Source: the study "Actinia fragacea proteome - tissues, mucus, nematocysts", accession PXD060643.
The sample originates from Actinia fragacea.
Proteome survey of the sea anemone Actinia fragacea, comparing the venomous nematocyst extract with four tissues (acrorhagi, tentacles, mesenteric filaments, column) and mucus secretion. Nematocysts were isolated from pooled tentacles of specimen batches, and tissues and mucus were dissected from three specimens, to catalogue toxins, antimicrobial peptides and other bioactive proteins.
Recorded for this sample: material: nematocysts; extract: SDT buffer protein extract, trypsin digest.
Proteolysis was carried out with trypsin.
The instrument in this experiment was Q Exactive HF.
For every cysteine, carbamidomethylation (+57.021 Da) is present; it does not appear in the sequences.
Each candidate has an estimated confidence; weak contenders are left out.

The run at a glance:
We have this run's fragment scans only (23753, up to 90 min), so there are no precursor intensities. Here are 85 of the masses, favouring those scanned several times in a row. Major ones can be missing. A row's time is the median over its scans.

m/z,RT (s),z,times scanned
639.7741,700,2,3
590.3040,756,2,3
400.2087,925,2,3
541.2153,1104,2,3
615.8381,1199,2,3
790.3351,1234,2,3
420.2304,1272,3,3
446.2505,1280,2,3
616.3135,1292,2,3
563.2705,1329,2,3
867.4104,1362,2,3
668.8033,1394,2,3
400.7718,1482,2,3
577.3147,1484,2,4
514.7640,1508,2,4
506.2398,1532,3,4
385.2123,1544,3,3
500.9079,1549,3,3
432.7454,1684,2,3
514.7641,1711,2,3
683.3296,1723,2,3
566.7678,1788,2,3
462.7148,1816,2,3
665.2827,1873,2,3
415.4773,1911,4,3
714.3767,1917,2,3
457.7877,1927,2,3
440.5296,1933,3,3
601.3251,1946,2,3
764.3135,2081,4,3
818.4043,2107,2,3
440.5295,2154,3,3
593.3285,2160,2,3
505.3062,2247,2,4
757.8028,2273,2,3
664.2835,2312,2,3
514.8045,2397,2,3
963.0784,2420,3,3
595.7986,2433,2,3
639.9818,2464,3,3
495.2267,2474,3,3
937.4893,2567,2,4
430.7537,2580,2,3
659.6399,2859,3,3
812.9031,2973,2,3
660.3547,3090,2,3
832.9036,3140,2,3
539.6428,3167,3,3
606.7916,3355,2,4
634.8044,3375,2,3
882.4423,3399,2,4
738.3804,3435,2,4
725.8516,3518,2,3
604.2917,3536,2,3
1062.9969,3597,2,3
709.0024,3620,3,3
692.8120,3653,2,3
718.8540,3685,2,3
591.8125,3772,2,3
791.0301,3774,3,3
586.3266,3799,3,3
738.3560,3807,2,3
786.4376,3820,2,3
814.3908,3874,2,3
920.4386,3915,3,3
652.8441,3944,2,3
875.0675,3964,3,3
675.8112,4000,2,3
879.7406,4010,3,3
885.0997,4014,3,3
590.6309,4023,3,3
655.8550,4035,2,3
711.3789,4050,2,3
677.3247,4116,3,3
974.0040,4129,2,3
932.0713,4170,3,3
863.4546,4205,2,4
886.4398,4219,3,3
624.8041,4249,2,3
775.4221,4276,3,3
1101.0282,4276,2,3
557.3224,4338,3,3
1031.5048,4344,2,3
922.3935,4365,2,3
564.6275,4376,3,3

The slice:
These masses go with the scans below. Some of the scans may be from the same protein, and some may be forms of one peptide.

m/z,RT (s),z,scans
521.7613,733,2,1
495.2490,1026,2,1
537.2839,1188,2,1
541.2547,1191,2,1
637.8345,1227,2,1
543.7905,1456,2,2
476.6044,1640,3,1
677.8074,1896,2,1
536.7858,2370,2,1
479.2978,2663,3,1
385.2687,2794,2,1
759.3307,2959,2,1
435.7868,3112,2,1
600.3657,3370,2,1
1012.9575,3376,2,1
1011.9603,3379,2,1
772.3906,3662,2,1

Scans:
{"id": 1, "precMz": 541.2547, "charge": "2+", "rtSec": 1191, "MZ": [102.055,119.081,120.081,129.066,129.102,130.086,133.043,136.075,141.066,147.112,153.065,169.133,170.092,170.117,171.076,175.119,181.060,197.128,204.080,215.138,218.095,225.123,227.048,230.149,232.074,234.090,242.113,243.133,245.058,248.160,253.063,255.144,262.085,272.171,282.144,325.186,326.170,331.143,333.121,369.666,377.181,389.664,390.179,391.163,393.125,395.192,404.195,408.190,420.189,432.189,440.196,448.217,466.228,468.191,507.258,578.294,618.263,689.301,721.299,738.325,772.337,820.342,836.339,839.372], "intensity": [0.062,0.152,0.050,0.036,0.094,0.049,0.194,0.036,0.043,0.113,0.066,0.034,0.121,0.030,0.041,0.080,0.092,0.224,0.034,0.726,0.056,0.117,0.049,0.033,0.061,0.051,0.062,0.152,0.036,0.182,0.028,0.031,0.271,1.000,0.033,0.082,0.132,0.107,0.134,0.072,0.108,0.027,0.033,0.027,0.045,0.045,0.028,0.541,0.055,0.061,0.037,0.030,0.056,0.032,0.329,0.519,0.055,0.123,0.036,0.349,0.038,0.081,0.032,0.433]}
Peptide: ELTCAVCTK, probability 0.99
Source protein: Short-chain collagen C4-like (LOC116306026, A0A6P8J199, Actinia tenebrosa)
Matched peaks:
| m/z | ion |
|---|---|
| 102.055 | a1 |
| 129.102 | y1-H2O |
| 130.086 | y1-NH3 |
| 133.043 | immonium C(cam) |
| 147.112 | y1 |
| 204.080 | int. CA-CO |
| 215.138 | a2 |
| 225.123 | b2-H2O |
| 230.149 | y2-H2O |
| 232.074 | int. CA |
| 243.133 | b2 |
| 248.160 | y2 |
| 326.170 | b3-H2O |
| 331.143 | int. CAV |
| 333.121 | int. TCA |
| 369.666 | y6^2+ |
| 390.179 | y3-H2O |
| 391.163 | y3-NH3 |
| 408.190 | y3 |
| 420.189 | y7^2+ |
| 432.189 | int. TCAV |
| 507.258 | y4 |
| 578.294 | y5 |
| 721.299 | y6-NH3 |
| 738.325 | y6 |
| 839.372 | y7 |
Apparently also in the isolation window: NM(ox)MAACDPR [z=2] - y1 175.119, b2 262.085, y2 272.171, b3 393.125, y5 618.263, y6 689.301, y7 820.342

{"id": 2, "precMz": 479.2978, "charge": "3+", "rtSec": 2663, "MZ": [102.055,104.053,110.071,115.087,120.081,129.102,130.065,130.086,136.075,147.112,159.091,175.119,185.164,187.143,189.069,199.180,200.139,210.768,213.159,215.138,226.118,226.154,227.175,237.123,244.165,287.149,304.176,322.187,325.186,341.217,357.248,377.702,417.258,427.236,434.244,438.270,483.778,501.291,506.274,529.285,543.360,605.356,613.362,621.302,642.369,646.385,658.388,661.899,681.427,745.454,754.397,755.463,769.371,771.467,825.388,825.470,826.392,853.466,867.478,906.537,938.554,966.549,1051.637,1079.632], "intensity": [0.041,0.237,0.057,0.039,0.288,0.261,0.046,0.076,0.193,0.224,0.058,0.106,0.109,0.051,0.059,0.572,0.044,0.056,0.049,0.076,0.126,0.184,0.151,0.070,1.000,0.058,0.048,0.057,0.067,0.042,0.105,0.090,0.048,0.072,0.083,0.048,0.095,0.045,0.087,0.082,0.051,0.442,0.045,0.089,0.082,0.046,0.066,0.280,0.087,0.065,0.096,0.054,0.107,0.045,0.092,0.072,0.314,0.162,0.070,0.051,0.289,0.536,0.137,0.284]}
Peptide: ILFRPQPQVLPK, probability 0.99
Source protein: Prohibitin (LOC116295634, A0A6P8HVK6, Actinia tenebrosa)
Matched peaks:
| m/z | ion |
|---|---|
| 120.081 | immonium F |
| 129.102 | y1-H2O |
| 130.086 | y1-NH3 |
| 147.112 | y1 |
| 185.164 | int. VL-CO |
| 199.180 | a2 |
| 213.159 | int. VL |
| 226.118 | int. PQ |
| 226.154 | y2-H2O |
| 227.175 | b2 |
| 244.165 | y2 |
| 304.176 | int. FR |
| 325.186 | int. PQV |
| 341.217 | y6^2+ |
| 357.248 | y3 |
| 417.258 | int. LFR |
| 438.270 | int. PQVL |
| 529.285 | int. FRPQ |
| 605.356 | y10^2+ |
| 661.899 | y11^2+ |
| 681.427 | y6 |
| 906.537 | y8 |
| 1051.637 | a9 |
| 1079.632 | b9 |

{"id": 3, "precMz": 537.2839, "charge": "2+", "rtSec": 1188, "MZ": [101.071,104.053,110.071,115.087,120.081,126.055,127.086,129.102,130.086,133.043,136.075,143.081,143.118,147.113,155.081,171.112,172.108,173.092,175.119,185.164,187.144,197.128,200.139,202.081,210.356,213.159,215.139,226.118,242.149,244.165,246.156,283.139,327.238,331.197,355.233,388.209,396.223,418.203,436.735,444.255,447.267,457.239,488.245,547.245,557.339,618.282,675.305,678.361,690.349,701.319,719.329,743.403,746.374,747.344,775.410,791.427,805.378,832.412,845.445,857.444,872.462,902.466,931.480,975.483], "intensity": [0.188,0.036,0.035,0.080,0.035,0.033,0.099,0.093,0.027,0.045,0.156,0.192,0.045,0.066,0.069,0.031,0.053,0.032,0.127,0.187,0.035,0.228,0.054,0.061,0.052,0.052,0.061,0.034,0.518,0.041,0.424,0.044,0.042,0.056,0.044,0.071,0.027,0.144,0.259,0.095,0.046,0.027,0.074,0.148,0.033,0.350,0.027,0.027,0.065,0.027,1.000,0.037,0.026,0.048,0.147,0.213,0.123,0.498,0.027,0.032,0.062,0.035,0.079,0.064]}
Peptide: AAVITAEGDAR, probability 0.99
Source protein: Prohibitin (LOC116295634, A0A6P8HVK6, Actinia tenebrosa)
Matched peaks:
| m/z | ion |
|---|---|
| 115.087 | a2 |
| 143.081 | b2 |
| 143.118 | int. AV-CO |
| 155.081 | int. TA-H2O |
| 171.112 | int. AV |
| 173.092 | int. TA |
| 175.119 | y1 |
| 185.164 | int. VI-CO |
| 187.144 | int. IT-CO |
| 197.128 | int. IT-H2O |
| 213.159 | int. VI |
| 215.139 | int. IT |
| 242.149 | b3 |
| 246.156 | y2 |
| 327.238 | a4 |
| 355.233 | b4 |
| 418.203 | y4 |
| 457.239 | y9-H2O^2+ |
| 547.245 | y5 |
| 618.282 | y6 |
| 701.319 | y7-H2O |
| 719.329 | y7 |
| 832.412 | y8 |
| 931.480 | y9 |
Apparently also in the isolation window: MSNGEIPATR [z=2] - y4 444.255, y5 557.339, y7 743.403, y8 857.444

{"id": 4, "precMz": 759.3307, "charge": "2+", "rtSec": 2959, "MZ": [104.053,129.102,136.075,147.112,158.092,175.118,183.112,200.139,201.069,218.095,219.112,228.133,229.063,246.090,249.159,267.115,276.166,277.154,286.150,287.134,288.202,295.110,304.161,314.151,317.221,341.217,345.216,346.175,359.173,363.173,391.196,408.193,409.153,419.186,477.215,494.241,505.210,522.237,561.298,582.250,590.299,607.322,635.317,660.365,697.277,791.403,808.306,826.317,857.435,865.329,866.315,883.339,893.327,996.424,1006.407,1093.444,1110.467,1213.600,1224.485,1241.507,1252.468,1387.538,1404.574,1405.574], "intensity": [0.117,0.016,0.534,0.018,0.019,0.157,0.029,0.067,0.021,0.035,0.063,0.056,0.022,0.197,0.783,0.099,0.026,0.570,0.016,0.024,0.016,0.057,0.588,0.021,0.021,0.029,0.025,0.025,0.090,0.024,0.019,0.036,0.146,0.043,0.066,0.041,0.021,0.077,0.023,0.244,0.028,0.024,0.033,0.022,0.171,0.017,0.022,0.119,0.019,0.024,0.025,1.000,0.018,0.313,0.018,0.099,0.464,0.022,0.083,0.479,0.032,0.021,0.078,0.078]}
Peptide: IYMNLGEDYDER, probability 0.99
Source protein: Prohibitin (LOC116295634, A0A6P8HVK6, Actinia tenebrosa)
Matched peaks:
| m/z | ion |
|---|---|
| 104.053 | immonium M |
| 136.075 | immonium Y |
| 158.092 | y1-NH3 |
| 175.118 | y1 |
| 200.139 | int. NL-CO |
| 218.095 | int. MN-CO |
| 228.133 | int. NL |
| 246.090 | int. MN |
| 249.159 | a2 |
| 267.115 | int. YM-CO |
| 277.154 | b2 |
| 286.150 | y2-H2O |
| 287.134 | y2-NH3 |
| 295.110 | int. YM |
| 304.161 | y2 |
| 359.173 | int. MNL |
| 408.193 | b3 |
| 409.153 | int. YMN |
| 419.186 | y3 |
| 494.241 | a4 |
| 505.210 | b4-NH3 |
| 522.237 | b4 |
| 582.250 | y4 |
| 607.322 | a5 |
| 635.317 | b5 |
| 697.277 | y5 |
| 808.306 | y6-H2O |
| 826.317 | y6 |
| 865.329 | y7-H2O |
| 866.315 | y7-NH3 |
| 883.339 | y7 |
| 996.424 | y8 |
| 1093.444 | y9-NH3 |
| 1110.467 | y9 |
| 1224.485 | y10-NH3 |
| 1241.507 | y10 |
| 1387.538 | y11-NH3 |
| 1404.574 | y11 |
| 1405.574 | y11 M+1 |

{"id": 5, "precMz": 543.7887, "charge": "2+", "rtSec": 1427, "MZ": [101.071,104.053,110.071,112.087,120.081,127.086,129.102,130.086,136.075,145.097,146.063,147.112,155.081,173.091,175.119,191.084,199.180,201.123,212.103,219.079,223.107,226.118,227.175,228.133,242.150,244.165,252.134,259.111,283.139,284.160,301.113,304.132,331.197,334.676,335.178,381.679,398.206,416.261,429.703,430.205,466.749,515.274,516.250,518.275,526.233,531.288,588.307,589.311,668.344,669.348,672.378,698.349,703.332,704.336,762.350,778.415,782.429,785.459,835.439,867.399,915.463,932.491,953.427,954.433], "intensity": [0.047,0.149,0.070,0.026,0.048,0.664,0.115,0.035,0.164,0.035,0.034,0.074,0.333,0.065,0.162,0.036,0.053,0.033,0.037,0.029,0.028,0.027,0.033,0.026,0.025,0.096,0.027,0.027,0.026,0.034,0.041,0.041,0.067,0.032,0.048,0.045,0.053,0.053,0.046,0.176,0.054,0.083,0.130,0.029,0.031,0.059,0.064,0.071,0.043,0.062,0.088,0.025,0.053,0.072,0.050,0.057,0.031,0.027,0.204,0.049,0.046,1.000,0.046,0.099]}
Peptide: GPPGGGVQYVR, probability 0.99
Source protein: Short-chain collagen C4-like (LOC116306026, A0A6P8J199, Actinia tenebrosa)
Matched peaks:
| m/z | ion |
|---|---|
| 101.071 | immonium Q |
| 112.087 | immonium R-NH3 |
| 127.086 | a2 |
| 136.075 | immonium Y |
| 155.081 | b2 |
| 175.119 | y1 |
| 212.103 | int. PGG |
| 228.133 | int. VQ |
| 252.134 | b3 |
| 466.749 | y9^2+ |
| 515.274 | y10^2+ |
| 778.415 | y7 |
| 835.439 | y8 |
| 915.463 | y9-NH3 |
| 932.491 | y9 |

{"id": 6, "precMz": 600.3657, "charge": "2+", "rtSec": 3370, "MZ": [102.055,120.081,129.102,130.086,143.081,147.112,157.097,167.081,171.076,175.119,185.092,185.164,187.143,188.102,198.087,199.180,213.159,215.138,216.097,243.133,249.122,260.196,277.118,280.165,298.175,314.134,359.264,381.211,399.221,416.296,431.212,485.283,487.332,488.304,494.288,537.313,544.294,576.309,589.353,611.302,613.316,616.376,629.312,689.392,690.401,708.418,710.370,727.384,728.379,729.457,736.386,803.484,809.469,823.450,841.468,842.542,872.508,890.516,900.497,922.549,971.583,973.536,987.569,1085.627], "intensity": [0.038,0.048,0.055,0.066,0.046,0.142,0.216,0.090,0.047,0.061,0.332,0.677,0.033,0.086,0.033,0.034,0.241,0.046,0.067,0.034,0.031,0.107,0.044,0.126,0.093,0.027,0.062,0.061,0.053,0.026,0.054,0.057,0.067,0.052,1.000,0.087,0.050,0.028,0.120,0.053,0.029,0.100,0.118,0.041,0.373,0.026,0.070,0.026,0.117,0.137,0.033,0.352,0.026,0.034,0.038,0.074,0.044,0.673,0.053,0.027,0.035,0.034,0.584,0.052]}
Peptide: VLPSITTEVLK, probability 0.99
Source protein: Prohibitin (LOC116295634, A0A6P8HVK6, Actinia tenebrosa)
Matched peaks:
| m/z | ion |
|---|---|
| 102.055 | immonium E |
| 129.102 | y1-H2O |
| 130.086 | y1-NH3 |
| 147.112 | y1 |
| 157.097 | int. PS-CO |
| 167.081 | int. PS-H2O |
| 185.092 | int. PS |
| 185.164 | a2 |
| 187.143 | int. IT-CO |
| 213.159 | b2 |
| 215.138 | int. IT |
| 260.196 | y2 |
| 280.165 | int. LPS-H2O |
| 298.175 | int. LPS |
| 359.264 | y3 |
| 399.221 | int. PSIT |
| 431.212 | int. TTEV |
| 485.283 | y9-H2O^2+ |
| 488.304 | y4 |
| 494.288 | y9^2+ |
| 589.353 | y5 |
| 629.312 | int. PSITTE |
| 690.401 | y6 |
| 803.484 | y7 |
| 823.450 | b8-H2O |
| 841.468 | b8 |
| 872.508 | y8-H2O |
| 890.516 | y8 |
| 987.569 | y9 |
Apparently also in the isolation window: NTLEEQNELLEALKR [z=3] - y1 175.119, b2 216.097, y3 416.296, y4 487.332, y5 616.376, y6 729.457, y7 842.542, y8 971.583, y9 1085.627

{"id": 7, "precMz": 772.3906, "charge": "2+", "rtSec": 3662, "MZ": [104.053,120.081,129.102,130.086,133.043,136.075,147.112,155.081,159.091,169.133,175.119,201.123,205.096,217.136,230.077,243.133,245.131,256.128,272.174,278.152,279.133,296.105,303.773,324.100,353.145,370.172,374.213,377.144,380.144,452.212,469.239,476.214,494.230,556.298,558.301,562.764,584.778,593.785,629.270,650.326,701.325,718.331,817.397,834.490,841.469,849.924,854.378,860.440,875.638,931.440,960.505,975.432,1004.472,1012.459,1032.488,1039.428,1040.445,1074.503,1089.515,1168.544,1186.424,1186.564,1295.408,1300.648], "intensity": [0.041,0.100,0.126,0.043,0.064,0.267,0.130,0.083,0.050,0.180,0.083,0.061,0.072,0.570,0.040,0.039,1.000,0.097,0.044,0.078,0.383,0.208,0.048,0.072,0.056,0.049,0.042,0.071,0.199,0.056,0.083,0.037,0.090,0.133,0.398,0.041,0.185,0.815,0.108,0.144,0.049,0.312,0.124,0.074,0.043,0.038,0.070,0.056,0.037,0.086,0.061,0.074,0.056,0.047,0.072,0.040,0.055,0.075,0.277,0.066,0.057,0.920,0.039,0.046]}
Peptide: LMIPGTNVCPAGWK, probability 0.99
Source protein: Short-chain collagen C4-like (LOC116306026, A0A6P8J199, Actinia tenebrosa)
Matched peaks:
| m/z | ion |
|---|---|
| 104.053 | immonium M |
| 129.102 | y1-H2O |
| 130.086 | y1-NH3 |
| 133.043 | immonium C(cam) |
| 147.112 | y1 |
| 155.081 | int. PG |
| 159.091 | immonium W |
| 217.136 | a2 |
| 245.131 | b2 |
| 256.128 | int. PGT |
| 370.172 | int. PGTN |
| 469.239 | int. PGTNV |
| 558.301 | y5 |
| 584.778 | y11-H2O^2+ |
| 593.785 | y11^2+ |
| 629.270 | int. PGTNVC |
| 650.326 | y12^2+ |
| 718.331 | y6 |
| 817.397 | y7 |
| 931.440 | y8 |
| 1032.488 | y9 |
| 1089.515 | y10 |
| 1168.544 | y11-H2O |
| 1186.564 | y11 |

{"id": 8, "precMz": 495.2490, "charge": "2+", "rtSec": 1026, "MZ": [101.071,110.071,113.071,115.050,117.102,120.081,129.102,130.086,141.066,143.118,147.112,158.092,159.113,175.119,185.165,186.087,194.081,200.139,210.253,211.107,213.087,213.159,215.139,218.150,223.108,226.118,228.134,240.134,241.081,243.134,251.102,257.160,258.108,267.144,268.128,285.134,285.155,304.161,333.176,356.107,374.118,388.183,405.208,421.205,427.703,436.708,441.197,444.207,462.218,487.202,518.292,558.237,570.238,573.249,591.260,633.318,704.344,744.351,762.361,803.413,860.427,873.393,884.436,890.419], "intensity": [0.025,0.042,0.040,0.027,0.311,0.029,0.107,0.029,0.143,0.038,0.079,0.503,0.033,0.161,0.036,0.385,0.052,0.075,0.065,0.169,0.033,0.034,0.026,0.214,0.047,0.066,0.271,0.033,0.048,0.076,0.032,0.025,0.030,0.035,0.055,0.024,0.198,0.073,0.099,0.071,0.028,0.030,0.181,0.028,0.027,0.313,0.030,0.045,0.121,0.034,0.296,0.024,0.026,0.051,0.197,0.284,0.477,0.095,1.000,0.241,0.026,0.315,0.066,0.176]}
Peptide: VQEDLTER, probability 0.99
Source protein: Prohibitin (LOC116295634, A0A6P8HVK6, Actinia tenebrosa)
Matched peaks:
| m/z | ion |
|---|---|
| 101.071 | immonium Q |
| 158.092 | y1-NH3 |
| 175.119 | y1 |
| 200.139 | a2 |
| 211.107 | b2-NH3 |
| 215.139 | int. LT |
| 228.134 | b2 |
| 258.108 | int. QE |
| 304.161 | y2 |
| 388.183 | y3-NH3 |
| 405.208 | y3 |
| 436.708 | y7-H2O^2+ |
| 518.292 | y4 |
| 633.318 | y5 |
| 744.351 | y6-H2O |
| 762.361 | y6 |
| 873.393 | y7-NH3 |
| 890.419 | y7 |

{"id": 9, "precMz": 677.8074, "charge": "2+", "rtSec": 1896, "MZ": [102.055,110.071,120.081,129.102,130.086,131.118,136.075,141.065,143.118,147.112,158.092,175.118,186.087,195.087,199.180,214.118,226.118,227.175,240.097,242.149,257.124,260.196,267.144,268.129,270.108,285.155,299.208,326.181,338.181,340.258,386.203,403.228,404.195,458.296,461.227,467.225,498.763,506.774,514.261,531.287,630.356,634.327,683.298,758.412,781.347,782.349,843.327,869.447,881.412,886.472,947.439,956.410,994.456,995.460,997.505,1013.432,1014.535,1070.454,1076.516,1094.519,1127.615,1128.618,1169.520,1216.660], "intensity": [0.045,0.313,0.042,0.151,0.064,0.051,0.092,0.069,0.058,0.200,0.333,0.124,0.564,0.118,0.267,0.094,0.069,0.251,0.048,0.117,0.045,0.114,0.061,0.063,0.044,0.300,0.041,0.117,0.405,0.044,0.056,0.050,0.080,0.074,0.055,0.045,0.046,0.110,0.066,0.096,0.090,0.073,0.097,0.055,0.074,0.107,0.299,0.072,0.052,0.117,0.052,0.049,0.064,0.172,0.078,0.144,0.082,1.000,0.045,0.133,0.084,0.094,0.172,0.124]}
Peptide: NAVGGICTEDYR, probability 0.99
Source protein: ADAM 17-like protease isoform X1 (LOC116292316, A0A6P8HGC5, Actinia tenebrosa)
Matched peaks:
| m/z | ion |
|---|---|
| 102.055 | immonium E |
| 136.075 | immonium Y |
| 158.092 | a2 |
| 175.118 | y1 |
| 186.087 | b2 |
| 214.118 | int. VGG |
| 267.144 | b3-H2O |
| 268.129 | b3-NH3 |
| 285.155 | b3 |
| 338.181 | y2 |
| 683.298 | y5 |
| 843.327 | y6 |
| 956.410 | y7 |
| 1013.432 | y8 |
| 1070.454 | y9 |
| 1169.520 | y10 |

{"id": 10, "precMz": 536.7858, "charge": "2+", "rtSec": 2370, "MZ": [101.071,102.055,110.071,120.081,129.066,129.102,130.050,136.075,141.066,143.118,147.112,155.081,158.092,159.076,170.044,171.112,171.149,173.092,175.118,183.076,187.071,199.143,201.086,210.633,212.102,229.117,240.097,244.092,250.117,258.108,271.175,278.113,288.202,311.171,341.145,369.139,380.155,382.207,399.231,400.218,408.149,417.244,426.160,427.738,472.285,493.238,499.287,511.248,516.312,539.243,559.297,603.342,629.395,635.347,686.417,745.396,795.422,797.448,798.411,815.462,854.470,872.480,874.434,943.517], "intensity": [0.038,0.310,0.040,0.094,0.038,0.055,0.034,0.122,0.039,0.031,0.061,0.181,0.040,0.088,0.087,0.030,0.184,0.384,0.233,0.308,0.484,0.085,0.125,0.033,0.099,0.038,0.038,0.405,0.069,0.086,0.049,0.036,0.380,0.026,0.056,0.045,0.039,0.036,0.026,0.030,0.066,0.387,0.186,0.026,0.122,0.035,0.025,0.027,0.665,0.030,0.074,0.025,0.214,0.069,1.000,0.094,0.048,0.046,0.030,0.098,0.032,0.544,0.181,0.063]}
Peptide: EAGEGLVELR, probability 0.99
Source protein: Prohibitin (LOC116295634, A0A6P8HVK6, Actinia tenebrosa)
Matched peaks:
| m/z | ion |
|---|---|
| 101.071 | int. AG-CO |
| 102.055 | a1 |
| 129.066 | int. AG |
| 143.118 | int. GL-CO |
| 158.092 | y1-NH3 |
| 159.076 | int. GE-CO |
| 171.112 | int. GL |
| 173.092 | a2 |
| 175.118 | y1 |
| 183.076 | b2-H2O |
| 187.071 | int. GE |
| 201.086 | b2 |
| 229.117 | int. VE |
| 240.097 | b3-H2O |
| 244.092 | int. GEG |
| 258.108 | b3 |
| 271.175 | y2-NH3 |
| 288.202 | y2 |
| 369.139 | b4-H2O |
| 399.231 | y3-H2O |
| 400.218 | y3-NH3 |
| 417.244 | y3 |
| 426.160 | b5-H2O |
| 427.738 | y8-H2O^2+ |
| 499.287 | y4-NH3 |
| 516.312 | y4 |
| 539.243 | b6-H2O |
| 629.395 | y5 |
| 686.417 | y6 |
| 797.448 | y7-H2O |
| 815.462 | y7 |
| 854.470 | y8-H2O |
| 872.480 | y8 |
| 943.517 | y9 |

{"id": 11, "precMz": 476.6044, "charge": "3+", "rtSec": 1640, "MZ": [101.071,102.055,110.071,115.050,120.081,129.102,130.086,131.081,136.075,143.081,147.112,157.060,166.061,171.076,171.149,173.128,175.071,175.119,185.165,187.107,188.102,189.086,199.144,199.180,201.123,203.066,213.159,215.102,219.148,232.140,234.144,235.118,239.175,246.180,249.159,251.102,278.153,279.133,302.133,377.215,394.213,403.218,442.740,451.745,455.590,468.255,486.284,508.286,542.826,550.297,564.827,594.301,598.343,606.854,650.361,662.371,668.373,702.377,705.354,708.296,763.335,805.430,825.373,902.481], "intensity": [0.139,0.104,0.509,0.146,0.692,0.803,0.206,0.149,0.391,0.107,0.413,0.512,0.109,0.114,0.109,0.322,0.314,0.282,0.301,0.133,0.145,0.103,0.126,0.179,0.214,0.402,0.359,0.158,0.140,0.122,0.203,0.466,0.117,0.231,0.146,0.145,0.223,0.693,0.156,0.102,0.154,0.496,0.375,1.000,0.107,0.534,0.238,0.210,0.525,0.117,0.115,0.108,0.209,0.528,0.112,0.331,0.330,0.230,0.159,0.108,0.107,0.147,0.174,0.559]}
Peptide: NTQLLRPVETTR, probability 0.90
Source protein: ADAM 17-like protease isoform X1 (LOC116292316, A0A6P8HGC5, Actinia tenebrosa)
Matched peaks:
| m/z | ion |
|---|---|
| 101.071 | immonium Q |
| 102.055 | immonium E |
| 175.119 | y1 |
| 188.102 | a2 |
| 377.215 | y3 |
| 486.284 | y8^2+ |
| 542.826 | y9^2+ |
| 598.343 | y10-NH3^2+ |
| 606.854 | y10^2+ |
| 702.377 | y6 |

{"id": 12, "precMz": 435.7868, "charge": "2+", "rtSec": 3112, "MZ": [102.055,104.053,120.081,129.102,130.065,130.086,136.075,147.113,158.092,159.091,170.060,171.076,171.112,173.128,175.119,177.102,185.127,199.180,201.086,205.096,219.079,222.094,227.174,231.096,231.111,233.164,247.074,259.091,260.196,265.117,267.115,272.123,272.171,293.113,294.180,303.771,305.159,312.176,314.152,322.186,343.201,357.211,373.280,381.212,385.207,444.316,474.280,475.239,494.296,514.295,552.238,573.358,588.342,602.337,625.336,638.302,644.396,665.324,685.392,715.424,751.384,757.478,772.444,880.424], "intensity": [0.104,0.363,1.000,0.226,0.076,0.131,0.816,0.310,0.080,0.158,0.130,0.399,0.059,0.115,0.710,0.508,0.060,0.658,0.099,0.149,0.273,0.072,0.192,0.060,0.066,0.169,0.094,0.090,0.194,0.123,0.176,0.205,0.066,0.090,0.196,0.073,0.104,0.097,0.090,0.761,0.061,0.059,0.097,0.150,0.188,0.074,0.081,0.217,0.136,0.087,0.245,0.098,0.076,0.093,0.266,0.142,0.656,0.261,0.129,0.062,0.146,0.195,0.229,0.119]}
Peptide: LLAEALLK, probability 0.99
Source protein: ATP-dependent zinc metalloprotease FTSH 4, mitochondrial-like (LOC116297970, A0A6P8I0M2, Actinia tenebrosa)
Matched peaks:
| m/z | ion |
|---|---|
| 102.055 | immonium E |
| 129.102 | y1-H2O |
| 130.086 | y1-NH3 |
| 147.113 | y1 |
| 199.180 | a2 |
| 227.174 | b2 |
| 260.196 | y2 |
| 373.280 | y3 |
| 444.316 | y4 |
| 573.358 | y5 |
| 644.396 | y6 |
| 757.478 | y7 |

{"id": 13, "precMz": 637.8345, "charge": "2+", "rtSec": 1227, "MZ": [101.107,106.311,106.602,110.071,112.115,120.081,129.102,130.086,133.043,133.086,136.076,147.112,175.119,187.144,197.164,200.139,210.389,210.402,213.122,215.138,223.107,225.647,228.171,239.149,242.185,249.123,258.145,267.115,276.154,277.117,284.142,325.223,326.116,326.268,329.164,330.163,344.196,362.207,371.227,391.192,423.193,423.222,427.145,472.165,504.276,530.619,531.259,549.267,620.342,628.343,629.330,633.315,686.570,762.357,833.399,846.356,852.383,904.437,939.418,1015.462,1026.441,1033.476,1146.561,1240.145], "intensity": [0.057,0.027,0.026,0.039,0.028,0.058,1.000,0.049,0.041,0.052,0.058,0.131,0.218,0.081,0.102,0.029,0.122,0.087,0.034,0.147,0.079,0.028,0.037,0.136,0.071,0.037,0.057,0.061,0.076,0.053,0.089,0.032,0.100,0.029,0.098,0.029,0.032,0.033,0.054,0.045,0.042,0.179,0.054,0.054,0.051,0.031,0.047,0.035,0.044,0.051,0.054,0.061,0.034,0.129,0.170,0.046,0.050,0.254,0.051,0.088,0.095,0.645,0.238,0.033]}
Peptide: KIEAAEEISER, probability 0.99
Source protein: Prohibitin (LOC116295634, A0A6P8HVK6, Actinia tenebrosa)
Matched peaks:
| m/z | ion |
|---|---|
| 101.107 | a1 |
| 175.119 | y1 |
| 242.185 | b2 |
| 330.163 | int. EIS |
| 371.227 | b3 |
| 391.192 | y3 |
| 504.276 | y4 |
| 633.315 | y5 |
| 762.357 | y6 |
| 833.399 | y7 |
| 904.437 | y8 |
| 1015.462 | y9-H2O |
| 1033.476 | y9 |
| 1146.561 | y10 |

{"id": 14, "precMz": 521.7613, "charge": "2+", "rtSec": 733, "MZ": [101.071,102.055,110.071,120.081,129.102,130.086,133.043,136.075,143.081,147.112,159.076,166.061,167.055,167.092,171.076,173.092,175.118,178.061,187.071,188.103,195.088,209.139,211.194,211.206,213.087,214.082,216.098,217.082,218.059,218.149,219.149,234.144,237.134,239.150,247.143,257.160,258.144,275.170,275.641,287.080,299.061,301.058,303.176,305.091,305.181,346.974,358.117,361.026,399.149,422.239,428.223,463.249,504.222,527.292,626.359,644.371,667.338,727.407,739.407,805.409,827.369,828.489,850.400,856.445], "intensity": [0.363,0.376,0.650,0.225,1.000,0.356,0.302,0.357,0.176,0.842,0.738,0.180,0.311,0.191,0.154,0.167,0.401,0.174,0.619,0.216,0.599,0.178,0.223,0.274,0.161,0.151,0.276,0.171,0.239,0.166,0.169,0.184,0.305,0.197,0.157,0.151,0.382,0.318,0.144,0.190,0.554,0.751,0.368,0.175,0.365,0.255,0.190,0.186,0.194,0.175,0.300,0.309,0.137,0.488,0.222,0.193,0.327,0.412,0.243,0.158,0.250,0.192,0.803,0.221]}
Peptide: DAETVVGSHK, probability 0.95
Source protein: Short-chain collagen C4-like (LOC116306026, A0A6P8J199, Actinia tenebrosa)
Matched peaks:
| m/z | ion |
|---|---|
| 102.055 | immonium E |
| 110.071 | immonium H |
| 129.102 | y1-H2O |
| 130.086 | y1-NH3 |
| 147.112 | y1 |
| 159.076 | a2 |
| 187.071 | b2 |
| 399.149 | b4-H2O |
| 428.223 | y4 |
| 527.292 | y5 |
| 626.359 | y6 |
| 727.407 | y7 |
| 856.445 | y8 |

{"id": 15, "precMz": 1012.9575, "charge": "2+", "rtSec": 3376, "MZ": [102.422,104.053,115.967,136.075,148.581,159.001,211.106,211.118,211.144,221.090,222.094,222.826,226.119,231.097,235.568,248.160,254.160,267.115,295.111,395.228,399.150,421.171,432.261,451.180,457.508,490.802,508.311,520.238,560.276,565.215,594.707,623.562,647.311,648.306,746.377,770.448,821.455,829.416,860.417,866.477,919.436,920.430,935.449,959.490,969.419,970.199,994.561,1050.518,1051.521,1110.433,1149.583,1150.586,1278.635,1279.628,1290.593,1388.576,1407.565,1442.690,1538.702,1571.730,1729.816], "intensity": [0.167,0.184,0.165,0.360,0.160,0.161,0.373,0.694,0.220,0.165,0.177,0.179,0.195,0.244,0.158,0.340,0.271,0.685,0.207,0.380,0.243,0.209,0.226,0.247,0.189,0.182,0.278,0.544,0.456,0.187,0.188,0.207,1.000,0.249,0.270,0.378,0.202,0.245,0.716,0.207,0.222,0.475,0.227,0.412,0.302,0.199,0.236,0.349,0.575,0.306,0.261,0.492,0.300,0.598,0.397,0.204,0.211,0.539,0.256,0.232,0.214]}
Peptide: MYGTEYEVNDNAQLFTK with an M+2 precursor, probability 0.65 or MYGTEYEVN(deam)DNAQLFTK with an M+1 precursor, probability 0.30
The extra dalton could be deamidation or an isotope peak.
Source protein: Short-chain collagen C4-like (LOC116306026, A0A6P8J199, Actinia tenebrosa)
Matched peaks (first sequence):
| m/z | ion |
|---|---|
| 104.053 | immonium M |
| 136.075 | immonium Y |
| 248.160 | y2 |
| 267.115 | a2 |
| 295.111 | b2 |
| 395.228 | y3 |
| 508.311 | y4 |
| 821.455 | y7 |
| 1050.518 | y9 |
| 1051.521 | y9 M+1 |
| 1149.583 | y10 |
| 1150.586 | y10 M+1 |
| 1278.635 | y11 |
| 1279.628 | y11 M+1 |

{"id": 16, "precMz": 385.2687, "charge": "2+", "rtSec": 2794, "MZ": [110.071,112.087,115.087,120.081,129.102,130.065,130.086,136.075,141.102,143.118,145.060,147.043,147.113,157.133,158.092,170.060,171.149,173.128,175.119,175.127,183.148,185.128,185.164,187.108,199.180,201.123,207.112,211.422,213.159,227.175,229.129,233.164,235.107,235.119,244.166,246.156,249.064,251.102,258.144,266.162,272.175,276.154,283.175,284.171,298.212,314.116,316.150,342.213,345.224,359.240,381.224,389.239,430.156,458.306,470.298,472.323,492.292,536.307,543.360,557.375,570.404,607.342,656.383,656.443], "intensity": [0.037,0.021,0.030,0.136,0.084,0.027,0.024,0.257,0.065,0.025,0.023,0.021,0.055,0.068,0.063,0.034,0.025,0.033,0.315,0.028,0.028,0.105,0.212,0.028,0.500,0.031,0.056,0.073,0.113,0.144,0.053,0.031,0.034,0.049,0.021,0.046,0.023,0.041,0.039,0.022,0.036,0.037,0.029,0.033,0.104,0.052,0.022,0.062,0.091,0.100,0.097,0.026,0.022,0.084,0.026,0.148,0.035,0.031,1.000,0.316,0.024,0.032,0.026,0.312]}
Peptide: ILAILAR, probability 0.80 or IIALIAR, probability 0.15
The I/L forms fit the peaks equally well.
Source protein: Short-chain collagen C4-like (LOC116306026, A0A6P8J199, Actinia tenebrosa)
Matched peaks (first sequence):
| m/z | ion |
|---|---|
| 112.087 | immonium R-NH3 |
| 157.133 | int. LA-CO |
| 158.092 | y1-NH3 |
| 175.119 | y1 |
| 185.128 | int. LA |
| 199.180 | a2 |
| 227.175 | b2 |
| 229.129 | y2-NH3 |
| 246.156 | y2 |
| 298.212 | b3 |
| 342.213 | y3-NH3 |
| 359.240 | y3 |
| 472.323 | y4 |
| 543.360 | y5 |
| 656.443 | y6 |

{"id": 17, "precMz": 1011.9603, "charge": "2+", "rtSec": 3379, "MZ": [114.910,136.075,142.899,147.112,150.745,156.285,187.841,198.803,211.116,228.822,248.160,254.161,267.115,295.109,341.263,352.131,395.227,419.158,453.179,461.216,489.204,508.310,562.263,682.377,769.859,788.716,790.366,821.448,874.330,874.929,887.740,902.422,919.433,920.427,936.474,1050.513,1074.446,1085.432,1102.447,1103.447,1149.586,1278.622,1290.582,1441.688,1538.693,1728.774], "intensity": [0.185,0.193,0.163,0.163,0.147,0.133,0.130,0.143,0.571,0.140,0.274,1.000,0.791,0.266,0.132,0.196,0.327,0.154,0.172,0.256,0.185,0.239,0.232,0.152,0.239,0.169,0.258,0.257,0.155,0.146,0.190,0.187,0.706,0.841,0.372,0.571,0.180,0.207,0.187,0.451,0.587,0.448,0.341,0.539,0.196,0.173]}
Peptide: MYGTEYEVNDNAQLFTK, probability 0.99
Source protein: Short-chain collagen C4-like (LOC116306026, A0A6P8J199, Actinia tenebrosa)
Matched peaks:
| m/z | ion |
|---|---|
| 136.075 | immonium Y |
| 147.112 | y1 |
| 248.160 | y2 |
| 267.115 | a2 |
| 295.109 | b2 |
| 352.131 | b3 |
| 395.227 | y3 |
| 453.179 | b4 |
| 508.310 | y4 |
| 821.448 | y7 |
| 874.330 | b7 |
| 936.474 | y8 |
| 1050.513 | y9 |
| 1149.586 | y10 |
| 1278.622 | y11 |
| 1441.688 | y12 |

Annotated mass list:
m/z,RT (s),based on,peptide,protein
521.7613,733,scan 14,DAETVVGSHK,Short-chain collagen C4-like (A0A6P8J199)
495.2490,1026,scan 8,VQEDLTER,Prohibitin (A0A6P8HVK6)
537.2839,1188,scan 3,AAVITAEGDAR,Prohibitin (A0A6P8HVK6)
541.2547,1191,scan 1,ELTCAVCTK,Short-chain collagen C4-like (A0A6P8J199)
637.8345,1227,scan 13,KIEAAEEISER,Prohibitin (A0A6P8HVK6)
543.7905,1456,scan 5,GPPGGGVQYVR,Short-chain collagen C4-like (A0A6P8J199)
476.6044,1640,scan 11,NTQLLRPVETTR,ADAM 17-like protease isoform X1 (A0A6P8HGC5)
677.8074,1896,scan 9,NAVGGICTEDYR,ADAM 17-like protease isoform X1 (A0A6P8HGC5)
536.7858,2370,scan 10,EAGEGLVELR,Prohibitin (A0A6P8HVK6)
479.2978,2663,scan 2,ILFRPQPQVLPK,Prohibitin (A0A6P8HVK6)
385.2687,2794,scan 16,ILAILAR (I or L uncertain),Short-chain collagen C4-like (A0A6P8J199)
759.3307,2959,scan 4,IYMNLGEDYDER,Prohibitin (A0A6P8HVK6)
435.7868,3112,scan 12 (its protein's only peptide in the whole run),LLAEALLK,"ATP-dependent zinc metalloprotease FTSH 4, mitochondrial-like (A0A6P8I0M2) (rests on one peptide)"
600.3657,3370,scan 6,VLPSITTEVLK,Prohibitin (A0A6P8HVK6)
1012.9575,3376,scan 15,MYGTEYEVNDNAQLFTK with an M+2 precursor (uncertain),Short-chain collagen C4-like (A0A6P8J199)
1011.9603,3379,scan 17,MYGTEYEVNDNAQLFTK,Short-chain collagen C4-like (A0A6P8J199)
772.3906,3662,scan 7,LMIPGTNVCPAGWK,Short-chain collagen C4-like (A0A6P8J199)

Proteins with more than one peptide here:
- Scans 1, 5, 7, 14, 15, 16 and 17: 6 peptides of Short-chain collagen C4-like (LOC116306026, A0A6P8J199, Actinia tenebrosa). These scans cover residues 52-58, 121-131, 185-201, 222-235, 261-270 and 297-305 of its 305 residues.
- Scans 2, 3, 4, 6, 8, 10 and 13: 7 peptides of Prohibitin (LOC116295634, A0A6P8HVK6, Actinia tenebrosa). These scans cover residues 94-128, 150-157, 209-219 and 230-250 of its 274 residues.
- Scans 9 and 11: 2 peptides of ADAM 17-like protease isoform X1 (LOC116292316, A0A6P8HGC5, Actinia tenebrosa). These scans cover residues 338-349 and 690-701 of its 747 residues.